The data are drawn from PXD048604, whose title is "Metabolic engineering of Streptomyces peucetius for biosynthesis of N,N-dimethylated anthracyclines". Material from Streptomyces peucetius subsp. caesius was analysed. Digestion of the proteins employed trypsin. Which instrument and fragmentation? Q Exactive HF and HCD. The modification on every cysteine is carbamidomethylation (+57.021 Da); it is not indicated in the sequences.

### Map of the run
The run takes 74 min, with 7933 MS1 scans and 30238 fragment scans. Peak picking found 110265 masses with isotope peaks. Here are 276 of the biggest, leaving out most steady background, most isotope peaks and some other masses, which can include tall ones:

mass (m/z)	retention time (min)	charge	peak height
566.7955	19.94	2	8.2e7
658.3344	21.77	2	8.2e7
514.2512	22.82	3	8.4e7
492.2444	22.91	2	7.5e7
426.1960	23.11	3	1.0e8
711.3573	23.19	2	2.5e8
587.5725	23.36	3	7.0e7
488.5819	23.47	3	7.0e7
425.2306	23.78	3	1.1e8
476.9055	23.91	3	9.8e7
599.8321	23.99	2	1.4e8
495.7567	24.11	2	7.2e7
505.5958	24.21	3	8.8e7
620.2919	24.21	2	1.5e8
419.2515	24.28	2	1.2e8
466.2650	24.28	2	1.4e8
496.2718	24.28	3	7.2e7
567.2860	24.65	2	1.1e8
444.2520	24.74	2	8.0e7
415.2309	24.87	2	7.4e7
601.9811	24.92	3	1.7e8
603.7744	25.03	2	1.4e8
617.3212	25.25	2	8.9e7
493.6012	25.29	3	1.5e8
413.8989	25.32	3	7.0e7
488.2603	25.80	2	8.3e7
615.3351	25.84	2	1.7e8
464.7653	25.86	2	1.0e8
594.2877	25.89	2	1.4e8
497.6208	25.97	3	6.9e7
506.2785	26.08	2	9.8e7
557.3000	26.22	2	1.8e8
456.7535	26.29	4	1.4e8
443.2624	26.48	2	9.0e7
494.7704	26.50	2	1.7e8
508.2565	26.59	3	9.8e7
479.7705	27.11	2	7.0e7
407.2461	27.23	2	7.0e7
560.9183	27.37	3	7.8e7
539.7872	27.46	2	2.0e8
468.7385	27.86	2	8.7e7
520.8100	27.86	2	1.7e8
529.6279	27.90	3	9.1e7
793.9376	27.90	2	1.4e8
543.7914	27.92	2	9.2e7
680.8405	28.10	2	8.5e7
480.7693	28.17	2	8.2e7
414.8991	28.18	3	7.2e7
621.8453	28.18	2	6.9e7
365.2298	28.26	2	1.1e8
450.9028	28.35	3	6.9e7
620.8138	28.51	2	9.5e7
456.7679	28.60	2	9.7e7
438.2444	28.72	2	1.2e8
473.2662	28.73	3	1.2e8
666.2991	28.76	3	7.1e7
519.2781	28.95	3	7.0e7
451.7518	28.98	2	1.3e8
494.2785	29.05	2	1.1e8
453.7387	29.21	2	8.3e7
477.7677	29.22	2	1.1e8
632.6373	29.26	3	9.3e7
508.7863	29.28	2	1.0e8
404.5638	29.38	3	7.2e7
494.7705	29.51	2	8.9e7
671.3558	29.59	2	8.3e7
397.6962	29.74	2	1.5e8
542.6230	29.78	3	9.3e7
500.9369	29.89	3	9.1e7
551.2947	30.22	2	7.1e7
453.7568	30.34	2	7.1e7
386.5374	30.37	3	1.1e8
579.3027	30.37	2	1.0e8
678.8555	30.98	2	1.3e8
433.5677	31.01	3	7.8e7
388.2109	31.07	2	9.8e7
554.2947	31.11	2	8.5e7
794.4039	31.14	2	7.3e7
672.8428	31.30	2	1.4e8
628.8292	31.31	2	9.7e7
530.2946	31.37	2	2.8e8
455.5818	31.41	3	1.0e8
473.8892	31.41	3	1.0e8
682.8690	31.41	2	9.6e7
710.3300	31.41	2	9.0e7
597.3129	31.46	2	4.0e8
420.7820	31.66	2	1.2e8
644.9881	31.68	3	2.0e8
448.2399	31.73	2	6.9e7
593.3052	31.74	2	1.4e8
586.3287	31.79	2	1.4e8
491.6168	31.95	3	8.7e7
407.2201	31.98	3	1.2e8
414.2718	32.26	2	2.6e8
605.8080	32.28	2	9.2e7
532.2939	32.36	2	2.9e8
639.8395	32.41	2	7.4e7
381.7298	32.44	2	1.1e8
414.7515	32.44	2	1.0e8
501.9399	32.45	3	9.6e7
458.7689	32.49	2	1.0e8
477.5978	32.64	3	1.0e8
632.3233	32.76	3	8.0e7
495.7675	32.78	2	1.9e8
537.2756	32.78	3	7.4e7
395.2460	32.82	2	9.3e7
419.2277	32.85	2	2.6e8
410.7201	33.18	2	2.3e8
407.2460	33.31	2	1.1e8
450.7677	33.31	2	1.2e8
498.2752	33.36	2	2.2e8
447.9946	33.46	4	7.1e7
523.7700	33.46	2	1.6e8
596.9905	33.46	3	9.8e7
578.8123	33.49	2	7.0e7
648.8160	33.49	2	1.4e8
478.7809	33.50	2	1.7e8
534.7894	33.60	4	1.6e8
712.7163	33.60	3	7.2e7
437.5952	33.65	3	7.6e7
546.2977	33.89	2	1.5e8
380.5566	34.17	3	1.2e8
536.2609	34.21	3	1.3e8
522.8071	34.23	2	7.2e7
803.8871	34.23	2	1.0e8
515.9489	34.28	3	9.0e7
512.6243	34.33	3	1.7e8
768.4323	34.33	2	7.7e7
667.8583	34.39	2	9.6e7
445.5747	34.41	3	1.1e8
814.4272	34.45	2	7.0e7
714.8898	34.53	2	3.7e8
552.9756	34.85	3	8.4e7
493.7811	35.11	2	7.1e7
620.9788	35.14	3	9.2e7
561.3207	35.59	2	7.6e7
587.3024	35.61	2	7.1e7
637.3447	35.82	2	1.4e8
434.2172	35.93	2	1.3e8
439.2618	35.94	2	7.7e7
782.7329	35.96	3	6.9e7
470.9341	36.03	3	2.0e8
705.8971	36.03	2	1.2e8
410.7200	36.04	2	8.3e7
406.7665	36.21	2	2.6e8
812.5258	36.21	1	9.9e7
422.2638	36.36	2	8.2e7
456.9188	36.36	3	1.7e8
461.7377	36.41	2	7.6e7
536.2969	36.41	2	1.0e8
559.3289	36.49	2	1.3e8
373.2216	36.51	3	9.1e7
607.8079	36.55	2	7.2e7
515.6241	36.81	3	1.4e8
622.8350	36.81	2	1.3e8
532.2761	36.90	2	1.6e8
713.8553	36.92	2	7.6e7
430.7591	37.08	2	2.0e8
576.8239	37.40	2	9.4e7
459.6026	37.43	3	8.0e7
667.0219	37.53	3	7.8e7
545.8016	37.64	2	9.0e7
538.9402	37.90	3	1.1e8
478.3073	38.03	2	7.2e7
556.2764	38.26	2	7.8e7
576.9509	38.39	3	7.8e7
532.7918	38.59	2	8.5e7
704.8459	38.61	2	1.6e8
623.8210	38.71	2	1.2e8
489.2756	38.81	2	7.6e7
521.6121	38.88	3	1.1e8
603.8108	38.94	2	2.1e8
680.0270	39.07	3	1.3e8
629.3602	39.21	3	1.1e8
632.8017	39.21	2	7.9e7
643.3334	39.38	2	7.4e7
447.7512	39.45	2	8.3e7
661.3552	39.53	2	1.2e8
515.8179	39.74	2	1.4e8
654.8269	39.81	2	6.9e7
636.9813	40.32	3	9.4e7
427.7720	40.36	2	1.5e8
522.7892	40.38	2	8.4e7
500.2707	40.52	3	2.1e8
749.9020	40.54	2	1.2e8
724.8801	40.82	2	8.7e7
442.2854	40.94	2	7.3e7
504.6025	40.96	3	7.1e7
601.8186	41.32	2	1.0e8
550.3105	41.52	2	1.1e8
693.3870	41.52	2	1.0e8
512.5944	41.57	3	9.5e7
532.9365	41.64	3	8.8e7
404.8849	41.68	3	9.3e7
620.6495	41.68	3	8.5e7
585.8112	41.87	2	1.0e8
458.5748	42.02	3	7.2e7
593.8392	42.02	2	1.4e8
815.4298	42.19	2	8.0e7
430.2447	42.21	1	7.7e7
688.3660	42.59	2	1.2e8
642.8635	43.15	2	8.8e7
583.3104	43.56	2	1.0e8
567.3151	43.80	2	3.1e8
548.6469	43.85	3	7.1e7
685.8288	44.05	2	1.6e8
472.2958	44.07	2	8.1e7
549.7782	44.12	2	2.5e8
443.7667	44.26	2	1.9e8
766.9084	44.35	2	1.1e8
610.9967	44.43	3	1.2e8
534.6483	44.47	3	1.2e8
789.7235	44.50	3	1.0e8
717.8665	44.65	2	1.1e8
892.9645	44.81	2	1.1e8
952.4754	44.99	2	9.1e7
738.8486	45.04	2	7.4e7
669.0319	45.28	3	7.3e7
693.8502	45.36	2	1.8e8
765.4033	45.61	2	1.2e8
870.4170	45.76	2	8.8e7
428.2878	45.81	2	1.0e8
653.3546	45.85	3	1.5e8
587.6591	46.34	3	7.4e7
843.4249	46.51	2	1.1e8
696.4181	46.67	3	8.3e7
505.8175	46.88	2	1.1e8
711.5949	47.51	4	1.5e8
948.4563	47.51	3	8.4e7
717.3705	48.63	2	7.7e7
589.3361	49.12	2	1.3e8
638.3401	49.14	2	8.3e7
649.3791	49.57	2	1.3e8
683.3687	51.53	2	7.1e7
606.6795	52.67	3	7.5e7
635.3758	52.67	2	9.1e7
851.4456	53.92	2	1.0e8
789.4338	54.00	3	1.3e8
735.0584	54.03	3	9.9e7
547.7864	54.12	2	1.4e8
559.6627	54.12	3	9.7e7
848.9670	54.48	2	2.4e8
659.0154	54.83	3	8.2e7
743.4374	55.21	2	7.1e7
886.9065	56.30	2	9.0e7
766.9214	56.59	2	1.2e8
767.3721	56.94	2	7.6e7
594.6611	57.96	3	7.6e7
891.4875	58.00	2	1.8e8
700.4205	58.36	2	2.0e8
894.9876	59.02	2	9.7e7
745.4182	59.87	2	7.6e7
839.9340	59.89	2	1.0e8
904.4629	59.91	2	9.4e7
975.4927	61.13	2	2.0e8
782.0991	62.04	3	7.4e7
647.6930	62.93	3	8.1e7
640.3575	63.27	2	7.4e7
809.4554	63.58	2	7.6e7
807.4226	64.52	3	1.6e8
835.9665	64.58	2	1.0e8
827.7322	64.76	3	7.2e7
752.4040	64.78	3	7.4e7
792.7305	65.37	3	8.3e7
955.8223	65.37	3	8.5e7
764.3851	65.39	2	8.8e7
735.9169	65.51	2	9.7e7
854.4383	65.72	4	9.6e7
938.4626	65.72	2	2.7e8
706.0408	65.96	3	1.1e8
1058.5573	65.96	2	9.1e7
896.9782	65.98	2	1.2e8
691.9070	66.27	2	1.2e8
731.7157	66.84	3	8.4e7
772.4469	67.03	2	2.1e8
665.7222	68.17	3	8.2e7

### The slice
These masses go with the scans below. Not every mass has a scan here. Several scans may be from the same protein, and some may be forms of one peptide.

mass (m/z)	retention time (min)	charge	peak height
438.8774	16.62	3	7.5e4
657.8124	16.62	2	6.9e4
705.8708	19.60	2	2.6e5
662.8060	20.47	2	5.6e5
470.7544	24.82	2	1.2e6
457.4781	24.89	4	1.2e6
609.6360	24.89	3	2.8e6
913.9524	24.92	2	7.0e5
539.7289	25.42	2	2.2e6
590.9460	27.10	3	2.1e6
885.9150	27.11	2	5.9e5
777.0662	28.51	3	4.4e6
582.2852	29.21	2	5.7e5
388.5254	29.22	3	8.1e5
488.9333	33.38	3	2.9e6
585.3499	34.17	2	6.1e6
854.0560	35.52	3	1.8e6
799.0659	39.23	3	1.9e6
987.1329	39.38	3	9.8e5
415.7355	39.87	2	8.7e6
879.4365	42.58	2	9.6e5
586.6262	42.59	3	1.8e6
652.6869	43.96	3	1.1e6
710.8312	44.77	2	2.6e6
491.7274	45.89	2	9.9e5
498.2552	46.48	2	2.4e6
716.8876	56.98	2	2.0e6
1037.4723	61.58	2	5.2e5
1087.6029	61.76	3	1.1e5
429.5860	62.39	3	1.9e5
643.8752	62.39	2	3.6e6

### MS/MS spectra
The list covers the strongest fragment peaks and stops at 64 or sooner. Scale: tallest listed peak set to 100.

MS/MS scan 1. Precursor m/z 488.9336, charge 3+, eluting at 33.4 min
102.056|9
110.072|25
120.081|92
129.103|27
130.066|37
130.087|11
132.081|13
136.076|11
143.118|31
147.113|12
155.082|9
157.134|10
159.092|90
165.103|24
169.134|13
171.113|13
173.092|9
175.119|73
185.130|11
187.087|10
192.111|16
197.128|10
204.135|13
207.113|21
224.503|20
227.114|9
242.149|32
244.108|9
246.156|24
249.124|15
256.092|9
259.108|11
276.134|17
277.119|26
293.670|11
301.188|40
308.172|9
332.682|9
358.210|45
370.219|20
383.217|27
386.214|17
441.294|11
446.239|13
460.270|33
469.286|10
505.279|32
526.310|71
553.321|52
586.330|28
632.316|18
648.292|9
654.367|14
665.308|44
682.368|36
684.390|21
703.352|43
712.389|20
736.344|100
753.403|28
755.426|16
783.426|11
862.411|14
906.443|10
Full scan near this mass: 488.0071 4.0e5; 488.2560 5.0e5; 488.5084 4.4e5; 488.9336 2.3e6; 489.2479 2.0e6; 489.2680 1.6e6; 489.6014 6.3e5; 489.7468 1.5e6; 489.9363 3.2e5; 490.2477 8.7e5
Putative peptide: RVNVGWAEGLHAR (very high)
Explained peaks: 120.081 = b2-NH3^2 | 159.092 = Imm-W | 175.119 = y1 | 526.310 = b5 | 553.321 = y5 | 682.368 = y6 | 753.403 = y7 | 383.217 = y3 | 110.072 = Imm-H | 246.156 = y2 | 684.390 = a6 | 712.389 = b6 | 370.219 = b3 | 192.111 = y3^2 | 755.426 = a7 | 783.426 = b7 | 441.294 = a4 | 469.286 = b4 | 308.172 = int(GLH) | 332.682 = y6-H2O^2 | 102.056 = Imm-E

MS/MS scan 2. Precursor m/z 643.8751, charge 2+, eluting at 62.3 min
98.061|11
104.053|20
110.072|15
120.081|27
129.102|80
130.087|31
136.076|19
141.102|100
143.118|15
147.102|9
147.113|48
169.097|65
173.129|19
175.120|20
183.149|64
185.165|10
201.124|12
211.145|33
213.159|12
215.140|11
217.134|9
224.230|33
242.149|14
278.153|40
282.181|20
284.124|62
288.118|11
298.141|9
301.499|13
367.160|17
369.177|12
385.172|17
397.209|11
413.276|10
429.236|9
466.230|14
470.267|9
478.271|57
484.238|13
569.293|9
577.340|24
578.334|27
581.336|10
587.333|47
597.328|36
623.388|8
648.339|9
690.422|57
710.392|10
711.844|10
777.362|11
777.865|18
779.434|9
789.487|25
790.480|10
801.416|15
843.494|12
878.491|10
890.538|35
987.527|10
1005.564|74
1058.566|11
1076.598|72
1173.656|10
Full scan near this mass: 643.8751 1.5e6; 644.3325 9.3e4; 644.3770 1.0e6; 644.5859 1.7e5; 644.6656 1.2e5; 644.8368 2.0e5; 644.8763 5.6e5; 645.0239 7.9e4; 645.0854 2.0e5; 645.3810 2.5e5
Putative peptide: LPADTVLVSLMK (very high)
Explained peaks: 141.102 = int(PA-CO) | 129.102 = y1-H2O | 1005.564 = y9 | 1076.598 = y10 | 169.097 = int(PA) | 183.149 = a2 | 284.124 = int(PAD) | 478.271 = y4 | 690.422 = y6 | 147.113 = y1 | 587.333 = y11^2 | 278.153 = y2 | 597.328 = b6 | 890.538 = y8 | 211.145 = b2 | 130.087 = y1-NH3 | 578.334 = y11-H2O^2 | 789.487 = y7 | 577.340 = y5 | 282.181 = b3 | 104.053 = Imm-M | 173.129 = int(TV-CO) | 385.172 = int(PADT) | 484.238 = int(PADTV) | 201.124 = int(TV) | 213.159 = int(VL) | 288.118 = int(ADT) | 397.209 = b4 | 185.165 = int(VL-CO) | 1173.656 = y11 | 413.276 = int(TVLV) | 878.491 = b9-H2O | 429.236 = int(DTVL)

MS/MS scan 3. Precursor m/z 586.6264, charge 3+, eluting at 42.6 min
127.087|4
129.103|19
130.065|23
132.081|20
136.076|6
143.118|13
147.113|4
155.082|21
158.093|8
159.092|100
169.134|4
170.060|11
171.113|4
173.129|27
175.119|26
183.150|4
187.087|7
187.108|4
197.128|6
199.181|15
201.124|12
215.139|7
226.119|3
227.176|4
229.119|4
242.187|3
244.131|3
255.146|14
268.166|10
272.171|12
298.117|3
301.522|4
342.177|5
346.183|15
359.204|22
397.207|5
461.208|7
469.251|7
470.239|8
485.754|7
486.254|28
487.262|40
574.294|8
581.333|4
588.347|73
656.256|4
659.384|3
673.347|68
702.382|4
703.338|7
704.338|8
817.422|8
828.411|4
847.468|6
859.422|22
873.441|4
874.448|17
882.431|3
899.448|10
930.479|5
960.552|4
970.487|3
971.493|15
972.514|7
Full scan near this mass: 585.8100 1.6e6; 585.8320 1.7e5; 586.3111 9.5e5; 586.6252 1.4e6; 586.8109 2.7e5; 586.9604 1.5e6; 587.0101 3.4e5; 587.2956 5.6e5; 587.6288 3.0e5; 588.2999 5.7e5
Putative peptide: LLKDEDNAWWQSPR (very high)
Explained peaks: 159.092 = Imm-W | 673.347 = y5 | 487.262 = y4 | 486.254 = int(LKDE) | 175.119 = y1 | 859.422 = y6 | 359.204 = y3 | 199.181 = a2 | 255.146 = y2-NH3 | 272.171 = y2 | 899.448 = b8 | 158.093 = y1-NH3 | 470.239 = y4-NH3 | 469.251 = y4-H2O | 342.177 = y3-NH3 | 828.411 = b7 | 581.333 = b5-H2O | 227.176 = b2 | 169.134 = b3-H2O^2 | 244.131 = int(KD) | 242.187 = int(LK)
Likely also present: SLPGLEIDGNR [z=2] - 201.124 = b2 | 346.183 = y3 | 461.208 = y4 | 574.294 = y5 | 703.338 = y6 | 873.441 = y8

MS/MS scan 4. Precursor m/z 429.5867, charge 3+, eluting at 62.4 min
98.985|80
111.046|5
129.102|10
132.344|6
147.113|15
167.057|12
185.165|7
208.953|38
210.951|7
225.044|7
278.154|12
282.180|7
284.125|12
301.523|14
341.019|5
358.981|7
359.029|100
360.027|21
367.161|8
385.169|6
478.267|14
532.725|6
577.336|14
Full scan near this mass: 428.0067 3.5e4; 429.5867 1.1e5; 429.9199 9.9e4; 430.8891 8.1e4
The same neutral mass as scan 2, at another charge and at about the same time. Shared peaks include that scan's b3, y1, y2, y4 and y5.
Putative peptide: LPADTVLVSLMK (high)
Explained peaks: 147.113 = y1 | 478.267 = y4 | 577.336 = y5 | 278.154 = y2 | 129.102 = y1-H2O | 282.180 = b3

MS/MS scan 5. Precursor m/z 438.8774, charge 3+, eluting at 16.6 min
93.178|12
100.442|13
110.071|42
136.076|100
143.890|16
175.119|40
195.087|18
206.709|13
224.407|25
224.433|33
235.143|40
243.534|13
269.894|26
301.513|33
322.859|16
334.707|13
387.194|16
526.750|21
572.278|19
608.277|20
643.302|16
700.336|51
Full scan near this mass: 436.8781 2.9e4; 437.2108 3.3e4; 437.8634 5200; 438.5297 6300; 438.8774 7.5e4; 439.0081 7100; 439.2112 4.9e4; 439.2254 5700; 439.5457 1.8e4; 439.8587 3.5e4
Putative peptide: VYGTGHGAGQPDR (high)
Explained peaks: 136.076 = Imm-Y | 700.336 = y7 | 110.071 = Imm-H | 175.119 = y1 | 235.143 = a2 | 526.750 = y11^2 | 608.277 = y12^2 | 572.278 = y5 | 195.087 = int(GH) | 387.194 = y3

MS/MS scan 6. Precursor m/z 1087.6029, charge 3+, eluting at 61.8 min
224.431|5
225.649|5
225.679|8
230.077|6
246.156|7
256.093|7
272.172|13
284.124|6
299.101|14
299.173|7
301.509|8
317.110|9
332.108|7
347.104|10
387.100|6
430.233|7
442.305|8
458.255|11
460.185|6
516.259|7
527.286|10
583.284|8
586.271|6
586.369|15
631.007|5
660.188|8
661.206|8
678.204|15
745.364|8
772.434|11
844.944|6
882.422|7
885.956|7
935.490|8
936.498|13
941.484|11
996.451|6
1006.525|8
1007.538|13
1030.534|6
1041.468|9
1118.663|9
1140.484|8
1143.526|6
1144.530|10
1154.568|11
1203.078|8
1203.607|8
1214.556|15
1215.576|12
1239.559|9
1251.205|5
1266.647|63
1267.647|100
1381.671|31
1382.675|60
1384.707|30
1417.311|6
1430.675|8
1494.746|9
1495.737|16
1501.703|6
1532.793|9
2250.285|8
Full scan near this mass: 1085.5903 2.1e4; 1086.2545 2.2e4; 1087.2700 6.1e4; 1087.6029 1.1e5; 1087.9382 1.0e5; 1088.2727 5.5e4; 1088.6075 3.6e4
Putative peptide: unassigned

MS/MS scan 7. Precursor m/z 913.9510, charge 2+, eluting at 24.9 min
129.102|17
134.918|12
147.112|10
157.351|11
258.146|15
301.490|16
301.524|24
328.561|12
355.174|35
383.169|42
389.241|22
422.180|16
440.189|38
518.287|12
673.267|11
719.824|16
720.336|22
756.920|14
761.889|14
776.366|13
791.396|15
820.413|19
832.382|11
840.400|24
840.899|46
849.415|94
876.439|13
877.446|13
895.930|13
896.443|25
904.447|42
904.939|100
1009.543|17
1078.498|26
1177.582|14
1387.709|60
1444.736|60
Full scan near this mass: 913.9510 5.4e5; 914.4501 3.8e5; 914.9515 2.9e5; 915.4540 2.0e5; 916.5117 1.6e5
Putative peptide: STGHGPLVSDRSDELEK (very high)
Explained peaks: 904.939 = parent-H2O^2 | 1444.736 = y13 | 1387.709 = y12 | 840.899 = b16^2 | 383.169 = b4 | 440.189 = b5 | 355.174 = a4 | 1078.498 = y9 | 389.241 = y3 | 720.336 = y6 | 129.102 = y1-H2O | 719.824 = b14^2 | 422.180 = b5-H2O | 258.146 = y2-H2O | 791.396 = y14^2 | 1177.582 = y10 | 877.446 = y7+i | 776.366 = b15^2 | 876.439 = y7 | 518.287 = y4 | 832.382 = b16-NH3^2 | 147.112 = y1

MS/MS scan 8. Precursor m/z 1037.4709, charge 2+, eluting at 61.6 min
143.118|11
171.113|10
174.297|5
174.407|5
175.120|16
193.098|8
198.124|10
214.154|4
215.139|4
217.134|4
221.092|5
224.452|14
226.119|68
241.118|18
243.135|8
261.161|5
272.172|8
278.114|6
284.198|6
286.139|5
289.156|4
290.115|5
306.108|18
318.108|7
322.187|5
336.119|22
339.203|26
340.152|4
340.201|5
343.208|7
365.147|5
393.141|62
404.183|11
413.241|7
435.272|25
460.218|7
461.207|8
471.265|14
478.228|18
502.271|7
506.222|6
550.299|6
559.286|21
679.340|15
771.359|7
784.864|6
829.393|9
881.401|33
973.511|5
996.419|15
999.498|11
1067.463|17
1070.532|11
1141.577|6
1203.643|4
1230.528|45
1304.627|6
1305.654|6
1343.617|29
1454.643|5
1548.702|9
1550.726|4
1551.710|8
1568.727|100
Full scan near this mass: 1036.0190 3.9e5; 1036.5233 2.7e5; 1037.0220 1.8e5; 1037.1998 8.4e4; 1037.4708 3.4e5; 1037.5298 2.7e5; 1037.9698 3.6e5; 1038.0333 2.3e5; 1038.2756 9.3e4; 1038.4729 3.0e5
Putative peptide: DGYGIPQIYADSDEDLFR (high)
Explained peaks: 1568.727 = y13 | 226.119 = int(PQ) | 393.141 = b4 | 1230.528 = y10 | 881.401 = y7 | 1343.617 = y11 | 339.203 = int(IPQ) | 435.272 = y3 | 336.119 = b3 | 478.228 = a5 | 1067.463 = y9 | 175.120 = y1 | 679.340 = y5 | 996.419 = y8 | 143.118 = int(GI-CO) | 198.124 = int(PQ-CO) | 171.113 = int(GI) | 193.098 = int(GY-CO) | 1551.710 = y13-NH3 | 318.108 = b3-H2O | 550.299 = y4 | 784.864 = y13^2 | 278.114 = int(GYG) | 506.222 = b5 | 1454.643 = y12-NH3 | 221.092 = int(GY) | 261.161 = int(LF) | 322.187 = y2 | 365.147 = a4 | 1550.726 = y13-H2O

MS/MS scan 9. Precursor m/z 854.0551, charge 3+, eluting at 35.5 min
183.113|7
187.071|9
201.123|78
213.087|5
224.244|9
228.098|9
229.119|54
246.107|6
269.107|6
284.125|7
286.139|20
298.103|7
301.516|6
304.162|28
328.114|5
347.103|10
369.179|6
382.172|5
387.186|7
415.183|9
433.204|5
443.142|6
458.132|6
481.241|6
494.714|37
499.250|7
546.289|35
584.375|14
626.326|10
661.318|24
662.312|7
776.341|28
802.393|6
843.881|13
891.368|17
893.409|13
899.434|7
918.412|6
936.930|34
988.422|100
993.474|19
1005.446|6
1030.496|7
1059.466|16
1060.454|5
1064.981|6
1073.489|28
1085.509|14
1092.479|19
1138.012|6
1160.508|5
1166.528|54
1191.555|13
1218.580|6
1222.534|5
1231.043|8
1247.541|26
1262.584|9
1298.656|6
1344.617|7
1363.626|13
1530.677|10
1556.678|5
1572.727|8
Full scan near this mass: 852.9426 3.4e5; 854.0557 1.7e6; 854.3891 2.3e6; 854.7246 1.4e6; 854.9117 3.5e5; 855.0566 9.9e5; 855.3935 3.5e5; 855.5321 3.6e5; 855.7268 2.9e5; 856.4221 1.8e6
Putative peptide: VEGECLSVRPADSTAPDDDLEER (very high)
Explained peaks: 988.422 = y8 | 201.123 = a2 | 229.119 = b2 | 1166.528 = y21^2 | 494.714 = y8^2 | 546.289 = y4 | 936.930 = y17^2 | 304.162 = y2 | 1073.489 = y19^2 | 776.341 = y6 | 1247.541 = y11 | 661.318 = y5 | 286.139 = b3 | 993.474 = y18^2 | 891.368 = y7 | 1059.466 = y9 | 843.881 = y15^2 | 893.409 = y16^2 | 347.103 = int(GEC) | 415.183 = b4 | 187.071 = int(EG) | 1231.043 = y22^2 | 1572.727 = b15 | 1030.496 = b9 | 284.125 = int(PAD) | 387.186 = a4 | 1138.012 = y20^2 | 1064.981 = y19-NH3^2 | 443.142 = int(PDDD) | 213.087 = int(PD) | 433.204 = y3 | 1222.534 = y22-NH3^2 | 1160.508 = y10 | 328.114 = int(PDD)

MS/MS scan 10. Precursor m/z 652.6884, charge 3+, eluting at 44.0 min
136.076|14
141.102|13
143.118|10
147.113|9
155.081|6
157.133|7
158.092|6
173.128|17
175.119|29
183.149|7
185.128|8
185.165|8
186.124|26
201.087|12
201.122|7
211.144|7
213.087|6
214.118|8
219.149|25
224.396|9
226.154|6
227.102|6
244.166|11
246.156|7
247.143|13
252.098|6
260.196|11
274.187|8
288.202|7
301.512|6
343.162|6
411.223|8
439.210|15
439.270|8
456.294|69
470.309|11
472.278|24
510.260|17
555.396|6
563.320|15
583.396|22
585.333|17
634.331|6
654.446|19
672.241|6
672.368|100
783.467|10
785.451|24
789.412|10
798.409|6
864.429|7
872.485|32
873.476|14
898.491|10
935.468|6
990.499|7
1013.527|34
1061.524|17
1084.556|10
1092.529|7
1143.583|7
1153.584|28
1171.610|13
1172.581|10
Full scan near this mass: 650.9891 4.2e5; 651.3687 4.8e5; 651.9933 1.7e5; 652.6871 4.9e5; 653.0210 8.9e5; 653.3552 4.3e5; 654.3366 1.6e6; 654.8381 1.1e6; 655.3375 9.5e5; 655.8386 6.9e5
Putative peptide: TRVLLAEDDASISEPLAR (very high)
Explained peaks: 672.368 = y6 | 456.294 = y4 | 1013.527 = b9 | 872.485 = y8 | 175.119 = y1 | 1153.584 = b11-H2O | 785.451 = y7 | 583.396 = b5 | 585.333 = y5 | 173.128 = int(SI-CO) | 1171.610 = b11 | 201.087 = int(AE) | 470.309 = b4 | 783.467 = b7 | 898.491 = b8 | 1084.556 = b10 | 439.270 = y4-NH3 | 411.223 = int(EPLA) | 185.128 = int(LA) | 201.122 = int(SI) | 157.133 = int(LA-CO) | 211.144 = int(PL) | 183.149 = int(PL-CO) | 246.156 = y2 | 555.396 = a5 | 158.092 = y1-NH3 | 227.102 = int(EP) | 634.331 = b12-NH3^2

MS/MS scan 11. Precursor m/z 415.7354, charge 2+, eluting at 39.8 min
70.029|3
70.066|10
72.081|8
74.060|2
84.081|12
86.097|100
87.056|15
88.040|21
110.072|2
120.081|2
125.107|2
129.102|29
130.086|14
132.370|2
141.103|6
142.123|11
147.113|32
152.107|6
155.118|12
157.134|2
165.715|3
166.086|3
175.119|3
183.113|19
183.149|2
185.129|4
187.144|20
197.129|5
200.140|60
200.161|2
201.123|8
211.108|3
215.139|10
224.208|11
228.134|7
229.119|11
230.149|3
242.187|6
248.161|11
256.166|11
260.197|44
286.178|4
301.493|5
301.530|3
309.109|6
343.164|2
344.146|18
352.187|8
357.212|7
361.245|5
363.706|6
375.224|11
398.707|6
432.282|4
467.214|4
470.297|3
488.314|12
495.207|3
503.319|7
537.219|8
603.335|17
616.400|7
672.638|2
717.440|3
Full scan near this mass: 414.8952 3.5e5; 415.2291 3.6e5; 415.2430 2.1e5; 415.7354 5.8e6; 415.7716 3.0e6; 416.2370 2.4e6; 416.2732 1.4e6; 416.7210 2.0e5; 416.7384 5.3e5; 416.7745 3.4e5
Putative peptide: NLDLDLK (very high)
Explained peaks: 86.097 = Imm-L/I | 200.140 = a2 | 260.197 = y2 | 147.113 = y1 | 129.102 = y1-H2O | 88.040 = Imm-D | 344.146 = int(DLD) | 603.335 = y5 | 87.056 = a1 | 130.086 = y1-NH3 | 84.081 = Imm-K-NH3 | 375.224 = y3 | 229.119 = int(LD) | 201.123 = int(LD-CO) | 228.134 = b2 | 357.212 = y3-H2O | 242.187 = y2-H2O | 470.297 = y4-H2O | 211.108 = b2-NH3 | 343.164 = b3

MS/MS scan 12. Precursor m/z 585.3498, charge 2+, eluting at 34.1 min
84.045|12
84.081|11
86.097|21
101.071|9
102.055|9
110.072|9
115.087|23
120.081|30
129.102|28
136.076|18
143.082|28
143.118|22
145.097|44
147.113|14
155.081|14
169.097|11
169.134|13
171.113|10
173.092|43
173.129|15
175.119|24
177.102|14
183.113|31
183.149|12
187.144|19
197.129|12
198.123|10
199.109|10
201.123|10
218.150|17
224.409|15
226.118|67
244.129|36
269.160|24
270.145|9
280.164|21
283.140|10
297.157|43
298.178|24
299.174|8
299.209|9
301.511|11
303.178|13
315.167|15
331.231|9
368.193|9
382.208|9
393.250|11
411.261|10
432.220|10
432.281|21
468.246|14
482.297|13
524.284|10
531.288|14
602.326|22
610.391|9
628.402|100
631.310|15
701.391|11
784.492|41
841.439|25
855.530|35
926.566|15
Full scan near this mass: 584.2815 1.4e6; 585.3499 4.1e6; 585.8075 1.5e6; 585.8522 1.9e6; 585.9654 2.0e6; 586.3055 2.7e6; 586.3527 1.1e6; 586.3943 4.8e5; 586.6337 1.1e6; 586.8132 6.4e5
Putative peptide: AATAAGVPVTIAK (very high)
Explained peaks: 628.402 = y6 | 226.118 = b3-H2O | 145.097 = int(AT-CO) | 173.092 = int(AT) | 297.157 = b4-H2O | 784.492 = y8 | 244.129 = b3 | 855.530 = y9 | 129.102 = y1-H2O | 143.082 = b2 | 298.178 = int(PVT) | 115.087 = a2 | 432.281 = y4 | 86.097 = Imm-L/I | 280.164 = int(PVT-H2O) | 218.150 = y2 | 315.167 = b4 | 926.566 = y10 | 147.113 = y1 | 155.081 = int(AT-H2O) | 169.134 = int(VP-CO) | 482.297 = int(PVTIA) | 197.129 = int(VP) | 84.081 = Imm-K-NH3 | 201.123 = y2-NH3 | 524.284 = b7-H2O | 411.261 = int(PVTI) | 610.391 = y6-H2O | 331.231 = y3 | 368.193 = b5-H2O | 299.174 = int(AAGV)

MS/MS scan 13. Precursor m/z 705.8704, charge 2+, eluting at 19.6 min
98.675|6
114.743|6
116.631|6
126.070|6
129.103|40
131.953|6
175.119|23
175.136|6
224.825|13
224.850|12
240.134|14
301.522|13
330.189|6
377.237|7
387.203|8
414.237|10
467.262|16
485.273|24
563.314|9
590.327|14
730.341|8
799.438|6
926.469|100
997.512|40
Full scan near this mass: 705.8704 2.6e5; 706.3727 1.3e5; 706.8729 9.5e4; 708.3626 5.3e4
Putative peptide: VGEKAPVSNAAPDR (high)
Explained peaks: 926.469 = y9 | 129.103 = a2 | 997.512 = y10 | 485.273 = b5 | 175.119 = y1 | 467.262 = b5-H2O | 240.134 = int(AAP) | 414.237 = b4 | 563.314 = y11^2 | 730.341 = y7 | 387.203 = y3

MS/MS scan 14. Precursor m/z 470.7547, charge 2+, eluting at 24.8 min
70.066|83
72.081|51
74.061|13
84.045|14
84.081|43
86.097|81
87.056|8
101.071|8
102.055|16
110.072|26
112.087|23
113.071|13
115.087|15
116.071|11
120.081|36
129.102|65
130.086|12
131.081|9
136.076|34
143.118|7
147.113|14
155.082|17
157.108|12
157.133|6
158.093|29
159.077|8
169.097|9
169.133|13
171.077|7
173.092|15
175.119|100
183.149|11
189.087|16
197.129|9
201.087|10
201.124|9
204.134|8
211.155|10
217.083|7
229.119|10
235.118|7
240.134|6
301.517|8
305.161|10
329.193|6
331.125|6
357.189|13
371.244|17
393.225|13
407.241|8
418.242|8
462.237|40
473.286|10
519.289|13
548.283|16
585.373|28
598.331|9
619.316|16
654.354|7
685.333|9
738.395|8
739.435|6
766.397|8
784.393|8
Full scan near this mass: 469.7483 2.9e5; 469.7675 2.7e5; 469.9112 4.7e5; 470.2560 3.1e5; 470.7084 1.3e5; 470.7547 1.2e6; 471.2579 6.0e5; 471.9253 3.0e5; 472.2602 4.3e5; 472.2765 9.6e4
Putative peptide: RVYEAFR (very high)
Explained peaks: 175.119 = y1 | 72.081 = Imm-V | 462.237 = parent-NH3^2 | 120.081 = Imm-F | 136.076 = Imm-Y | 158.093 = y1-NH3 | 112.087 = Imm-R-NH3 | 102.055 = Imm-E | 548.283 = b4 | 619.316 = b5 | 84.045 = Imm-E-H2O | 393.225 = y3 | 157.108 = y1-H2O | 305.161 = y2-NH3 | 685.333 = y5 | 784.393 = y6 | 766.397 = b6 | 738.395 = a6

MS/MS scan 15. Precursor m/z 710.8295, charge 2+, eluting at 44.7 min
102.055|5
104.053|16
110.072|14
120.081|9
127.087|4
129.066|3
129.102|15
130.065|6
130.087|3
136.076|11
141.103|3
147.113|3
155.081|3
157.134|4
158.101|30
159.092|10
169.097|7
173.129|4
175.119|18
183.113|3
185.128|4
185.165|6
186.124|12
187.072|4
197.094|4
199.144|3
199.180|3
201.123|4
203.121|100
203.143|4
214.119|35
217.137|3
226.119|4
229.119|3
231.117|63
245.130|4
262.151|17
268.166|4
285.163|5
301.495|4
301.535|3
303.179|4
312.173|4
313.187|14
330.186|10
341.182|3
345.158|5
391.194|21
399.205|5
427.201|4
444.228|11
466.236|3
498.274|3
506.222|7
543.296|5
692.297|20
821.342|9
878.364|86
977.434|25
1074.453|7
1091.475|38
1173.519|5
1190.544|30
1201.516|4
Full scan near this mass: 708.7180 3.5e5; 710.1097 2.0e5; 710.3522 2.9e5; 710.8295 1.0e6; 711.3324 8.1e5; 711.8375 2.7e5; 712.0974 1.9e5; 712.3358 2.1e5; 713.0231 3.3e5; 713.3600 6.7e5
Putative peptide: no confident match

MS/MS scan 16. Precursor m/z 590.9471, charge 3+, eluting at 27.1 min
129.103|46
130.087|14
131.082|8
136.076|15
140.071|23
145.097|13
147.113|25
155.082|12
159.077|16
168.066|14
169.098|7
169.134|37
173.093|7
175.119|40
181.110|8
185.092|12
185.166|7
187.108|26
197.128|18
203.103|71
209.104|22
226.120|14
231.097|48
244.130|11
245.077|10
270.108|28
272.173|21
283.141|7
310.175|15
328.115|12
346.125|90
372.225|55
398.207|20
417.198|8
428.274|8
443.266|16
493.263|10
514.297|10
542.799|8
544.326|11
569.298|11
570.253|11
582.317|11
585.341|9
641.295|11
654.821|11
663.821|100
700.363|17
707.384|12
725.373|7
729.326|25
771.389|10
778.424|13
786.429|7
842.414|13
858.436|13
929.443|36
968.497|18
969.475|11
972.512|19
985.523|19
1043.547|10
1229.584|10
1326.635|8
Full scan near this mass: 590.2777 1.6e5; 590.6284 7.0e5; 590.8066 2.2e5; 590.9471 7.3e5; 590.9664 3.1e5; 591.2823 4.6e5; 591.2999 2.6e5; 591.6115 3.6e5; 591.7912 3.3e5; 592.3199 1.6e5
Putative peptide: TEDVPGDKSICGTTYK (very high)
Explained peaks: 663.821 = y12^2 | 346.125 = b3 | 203.103 = a2 | 231.097 = b2 | 129.103 = y1-H2O | 169.134 = int(VP-CO) | 929.443 = y8 | 270.108 = int(PGD) | 729.326 = y6 | 147.113 = y1 | 398.207 = int(PGDK) | 197.128 = int(VP) | 159.077 = int(GT) | 136.076 = Imm-Y | 310.175 = y2 | 130.087 = y1-NH3 | 842.414 = y7 | 155.082 = int(PG) | 328.115 = b3-H2O | 654.821 = y12-H2O^2 | 244.130 = int(DK) | 569.298 = y5 | 245.077 = int(ED) | 1229.584 = y11 | 131.082 = int(GT-CO) | 1326.635 = y12

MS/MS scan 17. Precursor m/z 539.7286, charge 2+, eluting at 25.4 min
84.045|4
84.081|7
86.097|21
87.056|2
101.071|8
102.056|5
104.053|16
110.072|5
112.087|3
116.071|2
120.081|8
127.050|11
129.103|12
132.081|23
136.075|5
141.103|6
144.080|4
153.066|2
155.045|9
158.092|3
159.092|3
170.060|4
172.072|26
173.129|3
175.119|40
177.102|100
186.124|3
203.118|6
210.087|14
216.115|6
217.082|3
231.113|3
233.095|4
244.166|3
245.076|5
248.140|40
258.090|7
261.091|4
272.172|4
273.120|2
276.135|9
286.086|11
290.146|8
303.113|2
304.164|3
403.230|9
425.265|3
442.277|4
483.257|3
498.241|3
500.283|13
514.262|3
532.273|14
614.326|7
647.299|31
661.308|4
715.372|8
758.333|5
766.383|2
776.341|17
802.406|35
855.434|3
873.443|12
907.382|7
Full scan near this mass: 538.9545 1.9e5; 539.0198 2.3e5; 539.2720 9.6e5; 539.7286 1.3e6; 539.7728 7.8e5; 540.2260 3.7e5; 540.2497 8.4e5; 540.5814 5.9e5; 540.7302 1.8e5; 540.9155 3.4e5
Putative peptide: GNMEDEIDR (very high)
Explained peaks: 175.119 = y1 | 647.299 = y5 | 172.072 = b2 | 86.097 = Imm-L/I | 776.341 = y6 | 104.053 = Imm-M | 532.273 = y4 | 286.086 = b3-NH3 | 403.230 = y3 | 155.045 = b2-NH3 | 290.146 = y2 | 907.382 = y7 | 102.056 = Imm-E | 758.333 = y6-H2O | 84.045 = Imm-E-H2O | 112.087 = Imm-R-NH3 | 158.092 = y1-NH3 | 514.262 = y4-H2O | 273.120 = y2-NH3 | 87.056 = Imm-N | 303.113 = b3

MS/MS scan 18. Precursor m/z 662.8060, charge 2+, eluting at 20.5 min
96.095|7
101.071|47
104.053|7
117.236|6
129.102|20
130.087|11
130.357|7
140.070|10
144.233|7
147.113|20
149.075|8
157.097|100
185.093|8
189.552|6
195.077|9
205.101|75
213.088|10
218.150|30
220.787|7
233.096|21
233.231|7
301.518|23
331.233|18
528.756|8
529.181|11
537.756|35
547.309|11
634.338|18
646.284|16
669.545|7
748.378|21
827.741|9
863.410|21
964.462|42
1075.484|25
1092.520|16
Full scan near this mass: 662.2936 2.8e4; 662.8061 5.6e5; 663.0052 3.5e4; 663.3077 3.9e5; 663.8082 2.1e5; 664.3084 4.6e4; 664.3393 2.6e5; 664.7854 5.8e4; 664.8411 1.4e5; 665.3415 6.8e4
Putative peptide: TMQTDNSSEIAK (very high)
Explained peaks: 205.101 = a2 | 101.071 = Imm-Q | 964.462 = y9 | 537.756 = y10-H2O^2 | 218.150 = y2 | 1075.484 = y10-NH3 | 863.410 = y8 | 748.378 = y7 | 233.096 = b2 | 147.113 = y1 | 129.102 = y1-H2O | 331.233 = y3 | 634.338 = y6 | 1092.520 = y10 | 130.087 = y1-NH3 | 547.309 = y5 | 104.053 = Imm-M

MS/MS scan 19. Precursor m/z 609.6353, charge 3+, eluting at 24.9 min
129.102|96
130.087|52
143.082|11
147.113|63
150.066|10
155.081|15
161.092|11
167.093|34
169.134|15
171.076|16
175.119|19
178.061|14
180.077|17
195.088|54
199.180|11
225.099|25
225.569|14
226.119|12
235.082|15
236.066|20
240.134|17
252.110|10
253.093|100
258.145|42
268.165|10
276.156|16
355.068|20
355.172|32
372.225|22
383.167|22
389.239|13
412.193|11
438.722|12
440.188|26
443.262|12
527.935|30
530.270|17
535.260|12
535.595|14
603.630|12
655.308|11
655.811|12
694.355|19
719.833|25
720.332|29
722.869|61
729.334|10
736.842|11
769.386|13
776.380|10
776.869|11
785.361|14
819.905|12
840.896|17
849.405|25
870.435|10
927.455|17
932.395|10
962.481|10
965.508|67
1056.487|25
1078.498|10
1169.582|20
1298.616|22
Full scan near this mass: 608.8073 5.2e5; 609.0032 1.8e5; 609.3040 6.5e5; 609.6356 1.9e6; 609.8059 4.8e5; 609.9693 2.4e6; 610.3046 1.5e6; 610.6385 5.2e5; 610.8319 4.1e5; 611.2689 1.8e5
Same neutral mass as scan 7, at another charge and at about the same time. The peaks in common include scan 7's b5, b14^2, b15^2, b16^2, y1, y3, y6 and y9.
Putative peptide: STGHGPLVSDRSDELEK (very high)
Explained peaks: 129.102 = y1-H2O | 147.113 = y1 | 722.869 = y13^2 | 130.087 = y1-NH3 | 258.145 = y2-H2O | 355.172 = a4 | 527.935 = y14^3 | 720.332 = y6 | 440.188 = b5 | 719.833 = b14^2 | 383.167 = b4 | 694.355 = y12^2 | 840.896 = b16^2 | 171.076 = b2-H2O | 276.156 = y2 | 389.239 = y3 | 438.722 = y7^2 | 655.811 = b13^2+i | 603.630 = parent-H2O^3 | 819.905 = y15^2 | 655.308 = b13^2 | 412.193 = a5 | 161.092 = a2 | 268.165 = int(GPL) | 870.435 = y16^2 | 252.110 = int(GHG) | 776.380 = b15^2 | 1078.498 = y9

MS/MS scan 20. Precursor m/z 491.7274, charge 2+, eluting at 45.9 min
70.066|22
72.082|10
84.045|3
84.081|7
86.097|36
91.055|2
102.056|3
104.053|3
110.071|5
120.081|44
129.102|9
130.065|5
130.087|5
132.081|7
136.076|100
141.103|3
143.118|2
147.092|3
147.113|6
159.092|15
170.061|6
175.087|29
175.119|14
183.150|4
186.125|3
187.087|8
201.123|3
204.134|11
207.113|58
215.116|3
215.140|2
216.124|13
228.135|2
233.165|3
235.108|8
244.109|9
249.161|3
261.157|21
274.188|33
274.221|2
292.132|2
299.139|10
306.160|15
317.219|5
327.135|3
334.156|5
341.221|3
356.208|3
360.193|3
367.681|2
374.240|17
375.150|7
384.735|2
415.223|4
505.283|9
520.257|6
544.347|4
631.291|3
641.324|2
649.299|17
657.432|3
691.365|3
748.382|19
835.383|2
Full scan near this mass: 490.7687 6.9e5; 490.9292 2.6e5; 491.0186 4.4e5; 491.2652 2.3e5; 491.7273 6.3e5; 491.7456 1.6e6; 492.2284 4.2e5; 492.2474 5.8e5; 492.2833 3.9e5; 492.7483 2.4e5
Putative peptide: FWEMDVR (very high)
Explained peaks: 120.081 = Imm-F | 274.188 = y2 | 649.299 = y5 | 159.092 = Imm-W | 306.160 = a2 | 175.119 = y1 | 72.082 = Imm-V | 520.257 = y4 | 334.156 = b2 | 84.045 = Imm-E-H2O | 631.291 = y5-H2O | 104.053 = Imm-M | 102.056 = Imm-E | 835.383 = y6
Likely also present: AYGWMLGGK [z=2] - 147.113 = y1 | 204.134 = y2 | 235.108 = b2 | 261.157 = y3 | 292.132 = b3 | 374.240 = y4 | 505.283 = y5 | 691.365 = y6 | 748.382 = y7

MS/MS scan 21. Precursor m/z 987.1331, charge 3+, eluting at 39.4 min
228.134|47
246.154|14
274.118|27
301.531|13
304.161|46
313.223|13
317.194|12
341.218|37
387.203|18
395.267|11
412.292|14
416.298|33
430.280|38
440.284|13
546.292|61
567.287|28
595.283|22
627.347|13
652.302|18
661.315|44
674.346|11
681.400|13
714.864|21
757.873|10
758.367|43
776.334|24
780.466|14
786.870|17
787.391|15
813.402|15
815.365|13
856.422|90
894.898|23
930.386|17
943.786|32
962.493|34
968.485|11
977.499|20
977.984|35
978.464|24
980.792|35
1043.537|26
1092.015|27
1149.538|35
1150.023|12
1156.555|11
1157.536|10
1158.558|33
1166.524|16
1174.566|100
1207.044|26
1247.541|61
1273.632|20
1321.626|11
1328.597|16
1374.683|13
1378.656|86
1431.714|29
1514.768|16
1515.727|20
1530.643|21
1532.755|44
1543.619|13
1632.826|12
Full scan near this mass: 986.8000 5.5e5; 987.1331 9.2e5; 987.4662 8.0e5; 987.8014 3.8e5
Putative peptide: ELRVEGECLSVRPADSTAPDDDLEER selected as M+1 (high)
Explained peaks: 856.422 = b15^2 | 546.292 = y4 | 1247.541 = y11 | 304.161 = y2 | 661.315 = y5 | 980.792 = parent-H2O^3 | 1149.538 = b21^2 | 943.786 = y25^3 | 1092.015 = b20^2 | 1207.044 = b22^2 | 776.334 = y6 | 714.864 = b12^2 | 1530.643 = y14 | 1166.524 = y21^2 | 813.402 = b7 | 627.347 = b5 | 1157.536 = y21-H2O^2

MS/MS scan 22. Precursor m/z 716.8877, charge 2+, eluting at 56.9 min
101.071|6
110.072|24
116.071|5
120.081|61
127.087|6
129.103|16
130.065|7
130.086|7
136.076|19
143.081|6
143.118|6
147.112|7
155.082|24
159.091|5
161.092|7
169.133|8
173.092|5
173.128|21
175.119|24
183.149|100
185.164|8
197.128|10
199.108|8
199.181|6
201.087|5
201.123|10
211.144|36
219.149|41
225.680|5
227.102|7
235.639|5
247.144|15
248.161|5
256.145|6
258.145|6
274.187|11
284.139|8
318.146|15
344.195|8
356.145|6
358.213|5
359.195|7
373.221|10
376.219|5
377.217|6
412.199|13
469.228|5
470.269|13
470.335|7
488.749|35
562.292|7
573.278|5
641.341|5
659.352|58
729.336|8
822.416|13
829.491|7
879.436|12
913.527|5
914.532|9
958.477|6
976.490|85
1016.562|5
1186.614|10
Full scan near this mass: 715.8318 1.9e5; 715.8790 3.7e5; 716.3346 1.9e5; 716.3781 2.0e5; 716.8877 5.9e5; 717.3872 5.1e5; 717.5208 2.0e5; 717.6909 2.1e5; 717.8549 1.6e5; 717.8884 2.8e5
Putative peptide: FVPLPGYPWQTK (very high)
Explained peaks: 183.149 = int(PL-CO) | 976.490 = y8 | 120.081 = Imm-F | 659.352 = y5 | 219.149 = a2 | 211.144 = int(PL) | 488.749 = y8^2 | 155.082 = int(PG) | 136.076 = Imm-Y | 129.103 = y1-H2O | 318.146 = int(PGY) | 247.144 = b2 | 412.199 = int(PWQ) | 822.416 = y6 | 879.436 = y7 | 197.128 = int(VP) | 284.139 = int(PW) | 729.336 = int(PGYPWQ) | 344.195 = b3 | 169.133 = int(VP-CO) | 147.112 = y1 | 130.086 = y1-NH3 | 359.195 = y3-NH3 | 958.477 = y8-H2O | 127.087 = int(PG-CO) | 256.145 = int(PW-CO) | 101.071 = Imm-Q | 159.091 = Imm-W | 358.213 = y3-H2O | 248.161 = y2 | 376.219 = y3 | 641.341 = y5-H2O

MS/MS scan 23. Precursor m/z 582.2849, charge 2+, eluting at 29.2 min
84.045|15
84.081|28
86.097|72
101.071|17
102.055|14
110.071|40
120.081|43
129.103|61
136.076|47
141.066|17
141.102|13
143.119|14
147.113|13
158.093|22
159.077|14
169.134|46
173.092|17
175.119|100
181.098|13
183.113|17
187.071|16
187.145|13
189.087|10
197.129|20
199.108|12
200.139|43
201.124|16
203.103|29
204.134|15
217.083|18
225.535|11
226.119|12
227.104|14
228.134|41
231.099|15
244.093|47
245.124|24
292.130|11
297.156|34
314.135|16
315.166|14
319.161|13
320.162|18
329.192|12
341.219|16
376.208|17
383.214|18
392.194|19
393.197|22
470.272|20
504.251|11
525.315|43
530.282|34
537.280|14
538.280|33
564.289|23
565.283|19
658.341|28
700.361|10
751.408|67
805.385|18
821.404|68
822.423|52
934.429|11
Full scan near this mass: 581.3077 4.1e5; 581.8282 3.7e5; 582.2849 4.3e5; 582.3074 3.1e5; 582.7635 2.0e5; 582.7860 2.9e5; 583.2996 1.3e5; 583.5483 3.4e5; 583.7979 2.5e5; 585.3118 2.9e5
Putative peptide: ADGVYQFAHR (very high)
Explained peaks: 175.119 = y1 | 821.404 = y6 | 136.076 = Imm-Y | 244.093 = b3 | 120.081 = Imm-F | 110.071 = Imm-H | 530.282 = y4 | 658.341 = y5 | 158.093 = y1-NH3 | 320.162 = int(GVY) | 383.214 = y3 | 101.071 = Imm-Q | 187.071 = b2 | 84.045 = Imm-Q-NH3 | 159.077 = a2

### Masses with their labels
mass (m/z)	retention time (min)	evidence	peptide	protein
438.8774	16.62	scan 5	VYGTGHGAGQPDR	-
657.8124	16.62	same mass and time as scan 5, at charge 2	VYGTGHGAGQPDR	-
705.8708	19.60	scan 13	VGEKAPVSNAAPDR	Penicillin acylase family protein (A0ABY6I9K5)
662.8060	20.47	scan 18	TMQTDNSSEIAK	Penicillin acylase family protein (A0ABY6I9K5)
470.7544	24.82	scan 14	RVYEAFR	-
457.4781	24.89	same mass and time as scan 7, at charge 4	STGHGPLVSDRSDELEK	Penicillin acylase family protein (A0ABY6I9K5)
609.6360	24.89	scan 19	STGHGPLVSDRSDELEK	Penicillin acylase family protein (A0ABY6I9K5)
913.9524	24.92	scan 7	STGHGPLVSDRSDELEK	Penicillin acylase family protein (A0ABY6I9K5)
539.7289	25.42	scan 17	GNMEDEIDR	Penicillin acylase family protein (A0ABY6I9K5)
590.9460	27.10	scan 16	TEDVPGDKSICGTTYK	-
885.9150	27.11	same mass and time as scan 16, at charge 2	TEDVPGDKSICGTTYK	-
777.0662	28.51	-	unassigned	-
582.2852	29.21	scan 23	ADGVYQFAHR	-
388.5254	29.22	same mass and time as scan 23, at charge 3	ADGVYQFAHR	-
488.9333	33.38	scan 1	RVNVGWAEGLHAR	Phosphocarrier protein HPr (A0ABY6IGD8)
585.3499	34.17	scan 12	AATAAGVPVTIAK	Phosphocarrier protein HPr (A0ABY6IGD8)
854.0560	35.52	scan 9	VEGECLSVRPADSTAPDDDLEER	Penicillin acylase family protein (A0ABY6I9K5)
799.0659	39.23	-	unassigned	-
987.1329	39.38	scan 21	ELRVEGECLSVRPADSTAPDDDLEER selected as M+1	Penicillin acylase family protein (A0ABY6I9K5)
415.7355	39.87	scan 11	NLDLDLK	-
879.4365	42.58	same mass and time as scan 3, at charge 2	LLKDEDNAWWQSPR	Penicillin acylase family protein (A0ABY6I9K5)
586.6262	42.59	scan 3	LLKDEDNAWWQSPR	Penicillin acylase family protein (A0ABY6I9K5)
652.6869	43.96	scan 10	TRVLLAEDDASISEPLAR	Response regulator transcription factor (A0ABY6I665)
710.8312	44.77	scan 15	unassigned	-
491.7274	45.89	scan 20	FWEMDVR	Penicillin acylase family protein (A0ABY6I9K5)
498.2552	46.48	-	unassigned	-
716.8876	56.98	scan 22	FVPLPGYPWQTK	-
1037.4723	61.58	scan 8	DGYGIPQIYADSDEDLFR	Penicillin acylase family protein (A0ABY6I9K5)
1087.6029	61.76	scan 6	unassigned	-
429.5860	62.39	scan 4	LPADTVLVSLMK	-
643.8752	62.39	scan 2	LPADTVLVSLMK	-

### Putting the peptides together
- Scans 1 and 12: 2 peptides of Phosphocarrier protein HPr (OGH68_27915, A0ABY6IGD8). These scans cover residues 5-17 and 25-37 of its 93 residues.
- Scans 3, 7, 8, 9, 13, 17, 18, 19, 20 and 21: 9 peptides of Penicillin acylase family protein (OGH68_15010, A0ABY6I9K5). These scans cover residues 69-86, 97-103, 206-214, 445-475, 632-643, 702-727 and 754-767 of its 932 residues.